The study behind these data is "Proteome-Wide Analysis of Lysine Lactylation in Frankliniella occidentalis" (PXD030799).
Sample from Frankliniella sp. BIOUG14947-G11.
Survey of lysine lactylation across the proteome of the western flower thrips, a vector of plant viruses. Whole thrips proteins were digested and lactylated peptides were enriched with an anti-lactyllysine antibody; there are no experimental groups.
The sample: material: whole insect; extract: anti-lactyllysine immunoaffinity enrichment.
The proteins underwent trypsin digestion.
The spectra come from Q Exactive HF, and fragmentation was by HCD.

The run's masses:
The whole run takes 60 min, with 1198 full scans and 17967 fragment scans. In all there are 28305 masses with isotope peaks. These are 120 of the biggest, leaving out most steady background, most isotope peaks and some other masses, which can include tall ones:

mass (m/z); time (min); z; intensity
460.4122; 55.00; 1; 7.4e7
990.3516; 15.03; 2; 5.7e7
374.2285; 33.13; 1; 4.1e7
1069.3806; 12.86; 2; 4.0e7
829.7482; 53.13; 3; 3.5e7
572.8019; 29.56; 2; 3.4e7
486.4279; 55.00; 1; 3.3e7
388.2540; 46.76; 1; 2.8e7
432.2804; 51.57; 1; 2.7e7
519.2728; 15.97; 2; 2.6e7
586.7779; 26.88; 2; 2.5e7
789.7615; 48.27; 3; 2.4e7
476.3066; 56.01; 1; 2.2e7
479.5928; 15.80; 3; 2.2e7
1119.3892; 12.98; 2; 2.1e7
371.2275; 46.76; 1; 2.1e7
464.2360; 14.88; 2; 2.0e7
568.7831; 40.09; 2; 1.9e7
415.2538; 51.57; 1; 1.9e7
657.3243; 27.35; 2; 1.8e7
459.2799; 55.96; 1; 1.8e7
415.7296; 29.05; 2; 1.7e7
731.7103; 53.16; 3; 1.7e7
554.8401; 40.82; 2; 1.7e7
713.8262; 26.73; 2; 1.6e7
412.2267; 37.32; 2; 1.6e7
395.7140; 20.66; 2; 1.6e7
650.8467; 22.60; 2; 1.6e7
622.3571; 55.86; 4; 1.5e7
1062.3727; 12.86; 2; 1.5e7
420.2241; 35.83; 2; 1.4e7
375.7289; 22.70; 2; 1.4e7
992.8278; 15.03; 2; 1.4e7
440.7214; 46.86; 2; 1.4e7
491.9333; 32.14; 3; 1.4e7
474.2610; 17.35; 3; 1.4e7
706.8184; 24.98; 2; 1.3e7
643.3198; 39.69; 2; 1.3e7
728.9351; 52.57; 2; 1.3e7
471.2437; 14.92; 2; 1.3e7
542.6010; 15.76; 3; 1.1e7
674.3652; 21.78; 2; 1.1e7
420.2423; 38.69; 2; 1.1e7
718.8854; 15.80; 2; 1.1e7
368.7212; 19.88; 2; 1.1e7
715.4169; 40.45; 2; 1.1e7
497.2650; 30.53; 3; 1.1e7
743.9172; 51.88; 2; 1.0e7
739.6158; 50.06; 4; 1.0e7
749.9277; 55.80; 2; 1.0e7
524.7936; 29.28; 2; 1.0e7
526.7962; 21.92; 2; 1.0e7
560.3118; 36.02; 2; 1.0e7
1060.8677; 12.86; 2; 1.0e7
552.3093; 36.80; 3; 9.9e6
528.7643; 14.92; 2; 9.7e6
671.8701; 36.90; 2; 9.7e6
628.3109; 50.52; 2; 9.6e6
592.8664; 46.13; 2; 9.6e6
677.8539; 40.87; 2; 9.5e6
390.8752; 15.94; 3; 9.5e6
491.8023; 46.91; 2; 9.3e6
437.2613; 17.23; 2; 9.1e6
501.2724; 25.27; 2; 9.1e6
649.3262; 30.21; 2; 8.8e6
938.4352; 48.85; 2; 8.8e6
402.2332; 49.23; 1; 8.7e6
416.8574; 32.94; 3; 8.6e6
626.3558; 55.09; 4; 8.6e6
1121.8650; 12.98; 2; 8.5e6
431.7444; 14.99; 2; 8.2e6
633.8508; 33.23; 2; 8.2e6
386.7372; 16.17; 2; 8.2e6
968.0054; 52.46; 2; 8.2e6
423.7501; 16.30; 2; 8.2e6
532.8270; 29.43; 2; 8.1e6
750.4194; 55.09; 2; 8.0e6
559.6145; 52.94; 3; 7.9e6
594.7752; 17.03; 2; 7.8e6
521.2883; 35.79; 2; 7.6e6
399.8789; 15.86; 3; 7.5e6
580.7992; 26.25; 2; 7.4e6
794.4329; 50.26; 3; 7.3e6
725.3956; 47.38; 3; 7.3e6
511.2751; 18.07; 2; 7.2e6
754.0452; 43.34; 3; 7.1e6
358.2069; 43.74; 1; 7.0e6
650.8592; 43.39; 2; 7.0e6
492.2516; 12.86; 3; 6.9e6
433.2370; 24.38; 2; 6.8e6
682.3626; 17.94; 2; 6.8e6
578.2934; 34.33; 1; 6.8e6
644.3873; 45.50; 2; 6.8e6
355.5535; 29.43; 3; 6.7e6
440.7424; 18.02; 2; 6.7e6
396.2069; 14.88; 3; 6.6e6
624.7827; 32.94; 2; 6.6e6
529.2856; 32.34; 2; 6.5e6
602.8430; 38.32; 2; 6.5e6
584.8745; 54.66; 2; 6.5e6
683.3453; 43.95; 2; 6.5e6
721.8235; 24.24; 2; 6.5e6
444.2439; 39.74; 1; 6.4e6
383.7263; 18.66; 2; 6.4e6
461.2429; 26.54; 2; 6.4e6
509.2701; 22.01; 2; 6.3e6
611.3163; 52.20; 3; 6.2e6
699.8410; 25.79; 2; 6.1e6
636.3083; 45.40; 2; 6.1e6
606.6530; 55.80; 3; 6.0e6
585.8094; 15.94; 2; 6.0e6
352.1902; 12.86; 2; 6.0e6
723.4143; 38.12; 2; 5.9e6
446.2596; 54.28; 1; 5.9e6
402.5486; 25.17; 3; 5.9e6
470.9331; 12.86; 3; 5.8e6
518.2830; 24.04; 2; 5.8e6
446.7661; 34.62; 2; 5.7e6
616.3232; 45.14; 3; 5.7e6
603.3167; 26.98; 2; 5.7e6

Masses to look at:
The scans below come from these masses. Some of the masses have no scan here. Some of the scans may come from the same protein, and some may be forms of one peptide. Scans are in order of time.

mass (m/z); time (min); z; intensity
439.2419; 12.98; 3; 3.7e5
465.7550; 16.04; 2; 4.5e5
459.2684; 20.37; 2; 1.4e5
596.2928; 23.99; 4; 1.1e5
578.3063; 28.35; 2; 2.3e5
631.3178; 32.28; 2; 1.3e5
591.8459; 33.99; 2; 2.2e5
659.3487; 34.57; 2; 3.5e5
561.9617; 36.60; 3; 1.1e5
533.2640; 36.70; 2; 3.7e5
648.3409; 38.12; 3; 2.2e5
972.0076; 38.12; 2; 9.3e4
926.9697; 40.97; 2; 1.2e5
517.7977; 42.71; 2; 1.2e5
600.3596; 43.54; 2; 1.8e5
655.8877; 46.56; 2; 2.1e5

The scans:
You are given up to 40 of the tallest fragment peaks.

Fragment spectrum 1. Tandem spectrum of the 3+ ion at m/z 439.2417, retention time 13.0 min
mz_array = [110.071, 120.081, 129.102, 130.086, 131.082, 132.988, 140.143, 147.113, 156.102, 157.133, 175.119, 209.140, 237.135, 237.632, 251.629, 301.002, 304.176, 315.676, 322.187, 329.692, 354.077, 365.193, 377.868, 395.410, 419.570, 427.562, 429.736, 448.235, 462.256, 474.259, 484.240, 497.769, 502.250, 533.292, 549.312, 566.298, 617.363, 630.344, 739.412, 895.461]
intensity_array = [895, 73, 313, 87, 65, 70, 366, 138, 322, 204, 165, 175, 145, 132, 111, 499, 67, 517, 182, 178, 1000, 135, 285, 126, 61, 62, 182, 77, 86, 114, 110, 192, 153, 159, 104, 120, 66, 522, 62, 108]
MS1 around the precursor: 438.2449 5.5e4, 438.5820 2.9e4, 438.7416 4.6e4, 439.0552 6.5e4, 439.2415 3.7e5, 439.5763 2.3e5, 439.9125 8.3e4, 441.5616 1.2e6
Explained peaks:
y1 +K 147.113
y3 +K[+72.0211]D 462.256
y4 +A 533.292
y5 +P 630.344
y5++ 315.676
y8 +AGH 895.461
y8++ 448.235
y9++ +V 497.769
y10++ +H 566.298
y10+++ 377.868
b3 +ALH 322.187
b6 +VAG 549.312
y1-H2O 129.102
y1-NH3 130.086
b3-H2O 304.176
a2 157.133
internal HV-CO 209.140
internal HV 237.135
internal HVAG 365.193
internal PAK[+72.0211]D 484.240
immonium H 110.071
Proposed sequence: ALHVAGHPAK[+72.0211]DK
Confidence: strong
Source protein: TEP1-F (LOC113203201, A0A6J1RXP8, Frankliniella occidentalis)

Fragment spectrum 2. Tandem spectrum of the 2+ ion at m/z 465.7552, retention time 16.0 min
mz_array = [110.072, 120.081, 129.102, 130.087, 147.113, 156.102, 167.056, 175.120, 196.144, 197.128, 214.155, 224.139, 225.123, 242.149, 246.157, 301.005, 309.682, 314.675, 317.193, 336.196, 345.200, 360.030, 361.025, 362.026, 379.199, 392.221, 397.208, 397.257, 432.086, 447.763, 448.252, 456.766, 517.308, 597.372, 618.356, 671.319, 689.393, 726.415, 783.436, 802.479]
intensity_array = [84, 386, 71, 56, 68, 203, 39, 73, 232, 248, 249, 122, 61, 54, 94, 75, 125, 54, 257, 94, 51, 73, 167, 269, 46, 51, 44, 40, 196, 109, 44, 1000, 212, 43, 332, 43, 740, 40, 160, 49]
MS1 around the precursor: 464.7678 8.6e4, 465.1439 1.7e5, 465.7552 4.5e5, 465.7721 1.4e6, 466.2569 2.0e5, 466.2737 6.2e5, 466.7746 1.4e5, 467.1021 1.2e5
Explained peaks:
y1 +K 147.113
y3 +HI 397.257
y4 +K[+72.0211] 597.372
y5 +E 726.415
y6 +G 783.436
y6++ 392.221
b5 671.319
y1-H2O 129.102
y1-NH3 130.087
immonium H 110.072
immonium F 120.081
Proposed sequence: FGEK[+72.0211]HIK
Confidence: moderate
Source protein: Filamin-A-like (LOC127748703, A0A9C6TZL0, Frankliniella occidentalis), if the peptide is right

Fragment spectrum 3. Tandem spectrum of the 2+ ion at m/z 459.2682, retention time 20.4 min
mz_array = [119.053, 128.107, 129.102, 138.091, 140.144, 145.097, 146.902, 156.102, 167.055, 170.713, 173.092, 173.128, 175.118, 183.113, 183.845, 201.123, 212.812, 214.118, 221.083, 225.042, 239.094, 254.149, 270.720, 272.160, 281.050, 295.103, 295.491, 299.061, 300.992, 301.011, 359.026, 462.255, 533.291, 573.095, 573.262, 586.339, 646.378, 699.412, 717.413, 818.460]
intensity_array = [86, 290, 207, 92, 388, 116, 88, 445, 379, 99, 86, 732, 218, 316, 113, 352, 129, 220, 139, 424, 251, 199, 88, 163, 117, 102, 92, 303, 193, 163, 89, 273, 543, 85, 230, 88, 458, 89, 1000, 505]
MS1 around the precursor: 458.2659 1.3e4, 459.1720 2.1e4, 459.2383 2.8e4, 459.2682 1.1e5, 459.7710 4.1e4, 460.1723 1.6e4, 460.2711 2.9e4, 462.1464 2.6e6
Explained peaks:
y3 +K[+72.0211]DK 462.255
y4 +A 533.291
y5 +L 646.378
y6 +A 717.413
y7 +T 818.460
b2 +VT 201.123
b3 +A 272.160
y1-H2O 129.102
b2-H2O 183.113
b3-H2O 254.149
a2 173.128
internal TA-CO 145.097
internal TA 173.092
Proposed sequence: VTALAK[+72.0211]DK
Confidence: moderate
Source protein: TEP1-F (LOC113203201, A0A6J1RXP8, Frankliniella occidentalis), if the peptide is right

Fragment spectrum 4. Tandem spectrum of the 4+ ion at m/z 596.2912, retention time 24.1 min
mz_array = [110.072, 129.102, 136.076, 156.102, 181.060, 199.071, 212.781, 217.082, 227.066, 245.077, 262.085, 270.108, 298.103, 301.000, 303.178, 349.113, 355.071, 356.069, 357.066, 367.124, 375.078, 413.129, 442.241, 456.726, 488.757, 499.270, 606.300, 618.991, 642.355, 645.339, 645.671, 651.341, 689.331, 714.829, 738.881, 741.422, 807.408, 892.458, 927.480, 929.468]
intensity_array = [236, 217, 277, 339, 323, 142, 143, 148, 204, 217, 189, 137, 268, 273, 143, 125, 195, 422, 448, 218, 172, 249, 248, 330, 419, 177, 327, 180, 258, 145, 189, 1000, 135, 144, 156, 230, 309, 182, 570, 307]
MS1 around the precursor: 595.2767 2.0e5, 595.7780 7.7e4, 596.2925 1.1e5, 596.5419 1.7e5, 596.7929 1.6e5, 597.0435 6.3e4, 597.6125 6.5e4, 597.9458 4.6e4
Explained peaks:
y4 442.241
y5 +K[+72.0211] 642.355
y6 +V 741.422
y8 +GE 927.480
y14++ 738.881
y15++ +H 807.408
y17++ +AV 892.458
y18+++ +A 618.991
y19+++ +P 651.341
b2 +ED 245.077
y1-H2O 129.102
b2-H2O 227.066
b3-H2O 298.103
b4-H2O 413.129
a2 217.082
immonium H 110.072
Proposed sequence: EDADPAAVHAHGNGLGEVK[+72.0211]TGHK
Confidence: weak
Source protein: Filamin-A-like (LOC127748703, A0A9C6TZL0, Frankliniella occidentalis), if the peptide is right

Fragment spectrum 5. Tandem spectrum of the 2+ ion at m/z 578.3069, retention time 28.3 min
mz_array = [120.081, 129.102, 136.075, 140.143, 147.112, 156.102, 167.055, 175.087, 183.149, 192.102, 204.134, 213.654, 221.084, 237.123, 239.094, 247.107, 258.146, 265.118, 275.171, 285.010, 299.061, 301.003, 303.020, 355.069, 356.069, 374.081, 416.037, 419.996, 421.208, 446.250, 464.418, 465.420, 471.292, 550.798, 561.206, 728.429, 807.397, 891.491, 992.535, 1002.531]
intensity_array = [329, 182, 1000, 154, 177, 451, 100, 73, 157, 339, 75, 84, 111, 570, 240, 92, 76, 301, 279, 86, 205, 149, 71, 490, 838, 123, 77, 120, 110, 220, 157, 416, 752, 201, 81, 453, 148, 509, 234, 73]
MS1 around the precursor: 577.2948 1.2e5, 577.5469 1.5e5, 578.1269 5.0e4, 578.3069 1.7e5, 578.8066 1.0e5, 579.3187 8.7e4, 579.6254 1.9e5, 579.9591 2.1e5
Explained peaks:
y1 +K 147.112
y2 +G 204.134
y3 +A 275.171
y5 +PV 471.292
y7 +GK[+72.0211] 728.429
y8 +Y 891.491
y8++ 446.250
y9 +T 992.535
b2 +YT 265.118
y1-H2O 129.102
y3-NH3 258.146
b2-H2O 247.107
a2 237.123
internal YGK[+72.0211] 421.208
immonium Y 136.075
Proposed sequence: YTYGK[+72.0211]PVAGK
Confidence: strong
Source protein: TEP1-F (LOC113203201, A0A6J1RXP8, Frankliniella occidentalis)

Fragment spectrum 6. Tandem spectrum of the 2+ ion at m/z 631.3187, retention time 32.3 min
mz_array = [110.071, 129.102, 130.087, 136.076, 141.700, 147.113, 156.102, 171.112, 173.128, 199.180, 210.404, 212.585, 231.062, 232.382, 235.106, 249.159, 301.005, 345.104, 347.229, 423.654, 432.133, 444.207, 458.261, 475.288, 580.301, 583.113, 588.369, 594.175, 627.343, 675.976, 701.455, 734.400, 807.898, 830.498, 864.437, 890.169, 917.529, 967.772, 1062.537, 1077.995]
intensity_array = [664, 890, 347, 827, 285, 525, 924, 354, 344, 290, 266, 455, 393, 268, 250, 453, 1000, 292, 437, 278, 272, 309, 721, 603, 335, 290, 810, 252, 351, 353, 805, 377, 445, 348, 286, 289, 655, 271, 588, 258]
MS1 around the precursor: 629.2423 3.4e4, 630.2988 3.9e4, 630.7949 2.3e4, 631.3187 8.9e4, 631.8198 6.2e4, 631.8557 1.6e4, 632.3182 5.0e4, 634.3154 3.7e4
Explained peaks:
y1 +K 147.113
y2 +K[+72.0211] 347.229
y3 +Q 475.288
y4 +I 588.369
y5 +I 701.455
y6 +E 830.498
y7 +S 917.529
b2 +DD 231.062
b3 +N 345.104
b4 +S 432.133
y1-H2O 129.102
y1-NH3 130.087
y3-NH3 458.261
internal NSEI 444.207
Proposed sequence: DDNSEIIQK[+72.0211]K
Confidence: strong
Source protein: Adenosine kinase (LOC113208225, A0A6J1SI73, Frankliniella occidentalis)

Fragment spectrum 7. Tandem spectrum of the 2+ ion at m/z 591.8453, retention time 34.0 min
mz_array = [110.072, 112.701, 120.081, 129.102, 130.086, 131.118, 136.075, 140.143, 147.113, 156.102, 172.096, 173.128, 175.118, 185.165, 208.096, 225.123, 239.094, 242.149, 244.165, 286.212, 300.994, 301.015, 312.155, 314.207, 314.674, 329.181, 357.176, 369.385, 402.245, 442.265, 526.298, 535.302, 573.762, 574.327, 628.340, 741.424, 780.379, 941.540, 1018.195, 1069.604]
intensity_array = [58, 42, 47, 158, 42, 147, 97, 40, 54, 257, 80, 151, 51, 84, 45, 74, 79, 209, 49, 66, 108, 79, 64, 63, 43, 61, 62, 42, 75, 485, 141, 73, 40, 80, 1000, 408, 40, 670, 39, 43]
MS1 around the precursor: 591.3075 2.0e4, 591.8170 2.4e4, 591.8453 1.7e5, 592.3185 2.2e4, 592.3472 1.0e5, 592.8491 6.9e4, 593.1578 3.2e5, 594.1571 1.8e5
Explained peaks:
y1 +R 175.118
y4 +GAV 402.245
y6 +PE 628.340
y6++ 314.674
y7 +L 741.424
y8 +K[+72.0211] 941.540
y9 +Q 1069.604
y9++ 535.302
b2 +IQ 242.149
b3 +K[+72.0211] 442.265
y9-H2O++ 526.298
b2-NH3 225.123
internal K[+72.0211]L-CO 286.212
internal K[+72.0211]L 314.207
internal QK[+72.0211] 329.181
internal EGAV 357.176
Proposed sequence: IQK[+72.0211]LPEGAVR
Confidence: strong
Source protein: UTP--glucose-1-phosphate uridylyltransferase (LOC113216006, A0A9C6XQA2, Frankliniella occidentalis)

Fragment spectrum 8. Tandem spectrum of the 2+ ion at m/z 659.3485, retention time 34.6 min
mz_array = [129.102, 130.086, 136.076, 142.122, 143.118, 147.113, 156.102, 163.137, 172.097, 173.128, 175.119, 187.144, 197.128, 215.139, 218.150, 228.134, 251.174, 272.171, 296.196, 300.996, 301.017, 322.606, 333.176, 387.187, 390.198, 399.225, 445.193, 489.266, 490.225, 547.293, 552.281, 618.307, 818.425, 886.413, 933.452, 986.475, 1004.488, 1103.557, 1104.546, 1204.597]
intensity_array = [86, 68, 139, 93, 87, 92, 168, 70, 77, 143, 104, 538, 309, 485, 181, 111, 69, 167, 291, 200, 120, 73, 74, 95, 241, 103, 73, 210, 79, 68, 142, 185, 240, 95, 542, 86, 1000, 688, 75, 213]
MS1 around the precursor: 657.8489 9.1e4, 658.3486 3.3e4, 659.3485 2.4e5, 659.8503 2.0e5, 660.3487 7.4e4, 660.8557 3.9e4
Explained peaks:
y1 +K 147.113
y2 +A 218.150
y3 +D 333.176
y4 +G 390.198
y5 +V 489.266
y6 +E 618.307
y7 +K[+72.0211] 818.425
y8 +D 933.452
y9 +A 1004.488
y10 +V 1103.557
y10++ 552.281
y11 +T 1204.597
b2 +IT 215.139
y1-H2O 129.102
y1-NH3 130.086
y9-H2O 986.475
b2-H2O 197.128
b3-H2O 296.196
a2 187.144
internal ADK[+72.0211] 387.187
internal DK[+72.0211]E 445.193
Proposed sequence: ITVADK[+72.0211]EVGDAK
Confidence: strong
Source protein: Filamin-A-like (LOC127748703, A0A9C6TZL0, Frankliniella occidentalis)

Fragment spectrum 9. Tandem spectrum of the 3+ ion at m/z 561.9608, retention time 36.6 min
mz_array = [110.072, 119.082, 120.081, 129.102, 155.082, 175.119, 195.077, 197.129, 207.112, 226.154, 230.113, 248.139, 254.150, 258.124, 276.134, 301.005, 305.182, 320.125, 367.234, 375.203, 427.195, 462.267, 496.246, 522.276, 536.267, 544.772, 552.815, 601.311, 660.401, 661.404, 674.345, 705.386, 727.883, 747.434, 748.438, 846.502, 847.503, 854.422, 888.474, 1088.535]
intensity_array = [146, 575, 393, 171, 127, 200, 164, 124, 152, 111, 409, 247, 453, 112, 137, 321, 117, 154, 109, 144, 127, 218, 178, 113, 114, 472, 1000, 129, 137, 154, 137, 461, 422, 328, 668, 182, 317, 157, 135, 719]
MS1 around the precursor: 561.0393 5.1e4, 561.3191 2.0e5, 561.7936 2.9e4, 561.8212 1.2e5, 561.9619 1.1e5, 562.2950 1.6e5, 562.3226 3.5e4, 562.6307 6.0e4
Explained peaks:
y3 +ASK 305.182
y7 854.422
y8++ +H 496.246
y9 +P 1088.535
y9++ 544.772
y10++ +L 601.311
y13++ +GPV 727.883
b2 +TQ 230.113
y1-H2O 129.102
internal GPV 254.150
internal GPVL 367.234
immonium H 110.072
immonium F 120.081
Proposed sequence: TQGPVLPHFK[+72.0211]SDASK
Confidence: very weak
Source protein: Filamin-A-like (LOC127748703, A0A9C6TZL0, Frankliniella occidentalis), if the peptide is right

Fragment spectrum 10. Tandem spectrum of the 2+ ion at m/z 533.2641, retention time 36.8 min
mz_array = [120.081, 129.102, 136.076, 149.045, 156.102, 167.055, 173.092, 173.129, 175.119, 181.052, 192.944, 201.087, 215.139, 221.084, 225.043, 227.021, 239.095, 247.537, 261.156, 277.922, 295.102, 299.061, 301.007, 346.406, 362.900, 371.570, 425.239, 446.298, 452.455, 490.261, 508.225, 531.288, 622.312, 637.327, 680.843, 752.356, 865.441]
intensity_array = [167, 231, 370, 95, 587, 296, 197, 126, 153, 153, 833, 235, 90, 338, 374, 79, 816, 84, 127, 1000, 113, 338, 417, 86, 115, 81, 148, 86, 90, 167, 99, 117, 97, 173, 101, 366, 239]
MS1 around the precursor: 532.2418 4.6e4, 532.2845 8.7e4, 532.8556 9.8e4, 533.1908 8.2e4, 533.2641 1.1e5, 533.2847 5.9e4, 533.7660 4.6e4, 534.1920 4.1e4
Explained peaks:
y1 +R 175.119
y3 +K[+72.0211]D 490.261
y4 +F 637.327
y5 +D 752.356
y6 +I 865.441
b2 +AE 201.087
a2 173.092
immonium F 120.081
Proposed sequence: AEIDFK[+72.0211]DR
Confidence: strong
Source protein: Filamin-A-like (LOC127748703, A0A9C6TZL0, Frankliniella occidentalis)

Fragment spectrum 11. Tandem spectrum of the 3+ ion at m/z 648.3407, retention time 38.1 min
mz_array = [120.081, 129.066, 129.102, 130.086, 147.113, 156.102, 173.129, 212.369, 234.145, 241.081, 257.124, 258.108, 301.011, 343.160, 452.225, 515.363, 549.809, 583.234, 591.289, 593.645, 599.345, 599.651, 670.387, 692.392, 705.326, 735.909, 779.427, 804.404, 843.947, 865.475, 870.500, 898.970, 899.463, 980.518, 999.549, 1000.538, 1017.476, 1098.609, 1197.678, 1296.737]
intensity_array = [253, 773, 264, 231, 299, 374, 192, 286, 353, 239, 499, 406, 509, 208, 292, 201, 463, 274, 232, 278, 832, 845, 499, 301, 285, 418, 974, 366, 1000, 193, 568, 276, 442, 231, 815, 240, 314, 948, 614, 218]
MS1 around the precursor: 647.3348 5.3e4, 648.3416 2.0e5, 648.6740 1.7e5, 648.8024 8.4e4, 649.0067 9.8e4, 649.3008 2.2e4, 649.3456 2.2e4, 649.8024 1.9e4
Explained peaks:
y1 +K 147.113
y2 +S 234.145
y5 +HK[+72.0211]V 670.387
y7 +TV 870.500
y8 +E 999.549
y9 +V 1098.609
y9++ 549.809
y10 +V 1197.678
y10++ 599.345
y11 +V 1296.737
y12++ +S 692.392
y13++ +S 735.909
y14++ +S 779.427
y15++ +E 843.947
b2 +GA 129.066
b3 +Q 257.124
y1-H2O 129.102
y1-NH3 130.086
y16-NH3++ 899.463
internal QE 258.108
Proposed sequence: GAQESSSVVVETVHK[+72.0211]VSK
Confidence: strong
Source protein: Filamin-A-like (LOC127748703, A0A9C6TZL0, Frankliniella occidentalis)

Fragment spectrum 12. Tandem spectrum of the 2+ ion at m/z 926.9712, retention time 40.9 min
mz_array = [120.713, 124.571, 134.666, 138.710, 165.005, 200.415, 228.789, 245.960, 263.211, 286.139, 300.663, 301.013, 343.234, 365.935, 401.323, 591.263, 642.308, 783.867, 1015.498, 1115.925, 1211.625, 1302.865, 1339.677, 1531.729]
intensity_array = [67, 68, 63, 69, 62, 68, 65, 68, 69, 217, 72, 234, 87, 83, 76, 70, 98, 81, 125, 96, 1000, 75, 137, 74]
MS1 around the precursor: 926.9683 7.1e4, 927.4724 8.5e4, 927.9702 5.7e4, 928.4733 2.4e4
Explained peaks:
y3 +PVK 343.234
y8 1015.498
y10 +PV 1211.625
y12 +GA 1339.677
b3 +VAD 286.139
b7 642.308
Proposed sequence: VADLDGAPVQDDK[+72.0211]NPVK
Confidence: very weak
Source protein: TEP1-F (LOC113203201, A0A6J1RXP8, Frankliniella occidentalis), if the peptide is right

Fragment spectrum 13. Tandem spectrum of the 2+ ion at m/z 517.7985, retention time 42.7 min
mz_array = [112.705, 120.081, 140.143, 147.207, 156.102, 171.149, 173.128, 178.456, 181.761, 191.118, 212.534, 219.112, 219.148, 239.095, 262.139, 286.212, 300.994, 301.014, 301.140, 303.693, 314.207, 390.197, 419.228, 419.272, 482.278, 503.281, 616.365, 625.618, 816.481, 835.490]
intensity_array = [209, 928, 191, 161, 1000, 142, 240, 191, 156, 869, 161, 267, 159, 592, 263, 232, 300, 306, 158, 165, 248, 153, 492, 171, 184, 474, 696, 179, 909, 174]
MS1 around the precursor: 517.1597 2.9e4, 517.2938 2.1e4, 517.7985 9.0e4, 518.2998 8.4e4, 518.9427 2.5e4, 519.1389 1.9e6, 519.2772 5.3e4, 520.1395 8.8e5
Explained peaks:
y2 +DK 262.139
y3 +Q 390.197
y4 +L 503.281
y5 +L 616.365
y6 +K[+72.0211] 816.481
y7++ +F 482.278
b2 +AF 219.112
b3 +K[+72.0211] 419.228
a2 191.118
internal K[+72.0211]L-CO 286.212
internal K[+72.0211]L 314.207
immonium F 120.081
Proposed sequence: AFK[+72.0211]LLQDK
Confidence: strong
Source protein: TEP1-F (LOC113203201, A0A6J1RXP8, Frankliniella occidentalis)

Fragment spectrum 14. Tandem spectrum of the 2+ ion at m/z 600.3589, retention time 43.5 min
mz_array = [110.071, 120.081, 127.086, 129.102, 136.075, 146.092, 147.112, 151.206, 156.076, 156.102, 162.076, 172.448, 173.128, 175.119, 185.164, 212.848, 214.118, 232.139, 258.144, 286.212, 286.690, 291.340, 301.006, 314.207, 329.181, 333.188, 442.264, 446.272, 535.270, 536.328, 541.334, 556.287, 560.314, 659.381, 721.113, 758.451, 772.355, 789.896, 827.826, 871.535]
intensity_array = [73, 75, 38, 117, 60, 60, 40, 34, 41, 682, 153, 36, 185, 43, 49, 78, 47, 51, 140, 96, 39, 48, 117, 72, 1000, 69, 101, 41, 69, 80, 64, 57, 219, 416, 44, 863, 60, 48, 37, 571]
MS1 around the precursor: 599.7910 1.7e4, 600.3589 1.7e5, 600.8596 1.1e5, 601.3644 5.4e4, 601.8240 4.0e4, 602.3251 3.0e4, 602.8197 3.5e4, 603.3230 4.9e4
Explained peaks:
y1 +R 175.119
y2 +G 232.139
y3 +T 333.188
y4 +L 446.272
y5 +N 560.314
y6 +V 659.381
y7 +V 758.451
y8 +I 871.535
y9++ +K[+72.0211] 536.328
b3 +AGK[+72.0211] 329.181
b4 +I 442.264
b5 +V 541.334
internal VN 214.118
internal GK[+72.0211] 258.144
internal K[+72.0211]I-CO 286.212
internal K[+72.0211]I 314.207
Proposed sequence: AGK[+72.0211]IVVNLTGR
Confidence: strong
Source protein: 40S ribosomal protein S15Aa (LOC113217520, A0A6J1TNQ0, Frankliniella occidentalis)

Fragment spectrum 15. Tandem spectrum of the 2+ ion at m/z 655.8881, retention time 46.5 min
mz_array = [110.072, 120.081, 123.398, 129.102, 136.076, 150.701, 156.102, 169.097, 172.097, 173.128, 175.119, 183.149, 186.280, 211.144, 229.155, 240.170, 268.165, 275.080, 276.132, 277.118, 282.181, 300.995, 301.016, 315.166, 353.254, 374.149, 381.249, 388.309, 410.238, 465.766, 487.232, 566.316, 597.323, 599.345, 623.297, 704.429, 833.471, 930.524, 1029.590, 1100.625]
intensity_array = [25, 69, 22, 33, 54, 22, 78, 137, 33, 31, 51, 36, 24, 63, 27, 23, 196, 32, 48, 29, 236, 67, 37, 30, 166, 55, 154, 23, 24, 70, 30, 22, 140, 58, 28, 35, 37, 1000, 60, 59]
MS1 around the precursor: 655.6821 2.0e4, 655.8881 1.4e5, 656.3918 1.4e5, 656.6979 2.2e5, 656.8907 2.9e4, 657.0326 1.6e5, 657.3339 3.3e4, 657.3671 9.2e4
Explained peaks:
y1 +R 175.119
y6 930.524
y6++ 465.766
y8 +GL 1100.625
y9++ +P 599.345
b2 +IP 211.144
b3 +G 268.165
b4 +L 381.249
a2 183.149
a3 240.170
a4 353.254
Proposed sequence: IPGLLLEWK[+86.0368]R
Confidence: very weak
Source protein: Protein mono-ADP-ribosyltransferase PARP14 (KUF71_013985, A0AAE1HQN0, Frankliniella fusca), if the peptide is right

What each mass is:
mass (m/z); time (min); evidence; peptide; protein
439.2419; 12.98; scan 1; ALHVAGHPAK[+72.0211]DK; TEP1-F (A0A6J1RXP8)
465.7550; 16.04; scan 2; FGEK[+72.0211]HIK (uncertain); Filamin-A-like (A0A9C6TZL0), if the peptide is right
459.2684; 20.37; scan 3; VTALAK[+72.0211]DK (uncertain); TEP1-F (A0A6J1RXP8), if the peptide is right
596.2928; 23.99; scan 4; EDADPAAVHAHGNGLGEVK[+72.0211]TGHK (only a guess); Filamin-A-like (A0A9C6TZL0), if the peptide is right
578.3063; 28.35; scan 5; YTYGK[+72.0211]PVAGK; TEP1-F (A0A6J1RXP8)
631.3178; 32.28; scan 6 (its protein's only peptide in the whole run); DDNSEIIQK[+72.0211]K; Adenosine kinase (A0A6J1SI73) (rests on one peptide)
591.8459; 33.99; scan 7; IQK[+72.0211]LPEGAVR; UTP--glucose-1-phosphate uridylyltransferase (A0A9C6XQA2)
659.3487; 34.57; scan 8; ITVADK[+72.0211]EVGDAK; Filamin-A-like (A0A9C6TZL0)
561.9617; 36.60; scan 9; TQGPVLPHFK[+72.0211]SDASK (only a guess); Filamin-A-like (A0A9C6TZL0), if the peptide is right
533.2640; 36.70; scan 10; AEIDFK[+72.0211]DR; Filamin-A-like (A0A9C6TZL0)
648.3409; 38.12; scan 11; GAQESSSVVVETVHK[+72.0211]VSK; Filamin-A-like (A0A9C6TZL0)
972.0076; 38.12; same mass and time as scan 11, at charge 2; GAQESSSVVVETVHK[+72.0211]VSK; Filamin-A-like (A0A9C6TZL0)
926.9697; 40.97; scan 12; VADLDGAPVQDDK[+72.0211]NPVK (only a guess); TEP1-F (A0A6J1RXP8), if the peptide is right
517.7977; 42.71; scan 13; AFK[+72.0211]LLQDK; TEP1-F (A0A6J1RXP8)
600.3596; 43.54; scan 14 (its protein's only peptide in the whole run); AGK[+72.0211]IVVNLTGR; 40S ribosomal protein S15Aa (A0A6J1TNQ0) (rests on one peptide)
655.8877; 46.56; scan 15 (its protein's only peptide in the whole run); IPGLLLEWK[+86.0368]R (only a guess); Protein mono-ADP-ribosyltransferase PARP14 (A0AAE1HQN0), if the peptide is right (rests on one peptide)

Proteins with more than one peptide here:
- Scans 1, 5 and 13: 3 peptides of TEP1-F (LOC113203201, A0A6J1RXP8, Frankliniella occidentalis). These scans cover residues 250-259 and 1159-1178 of its 1478 residues. Scans 3 and 12 may belong here too.
- Scans 8, 10 and 11: 3 peptides of Filamin-A-like (LOC127748703, A0A9C6TZL0, Frankliniella occidentalis). These scans cover residues 229-240, 475-482 and 715-732 of its 836 residues. Scans 2, 4 and 9 may belong here too.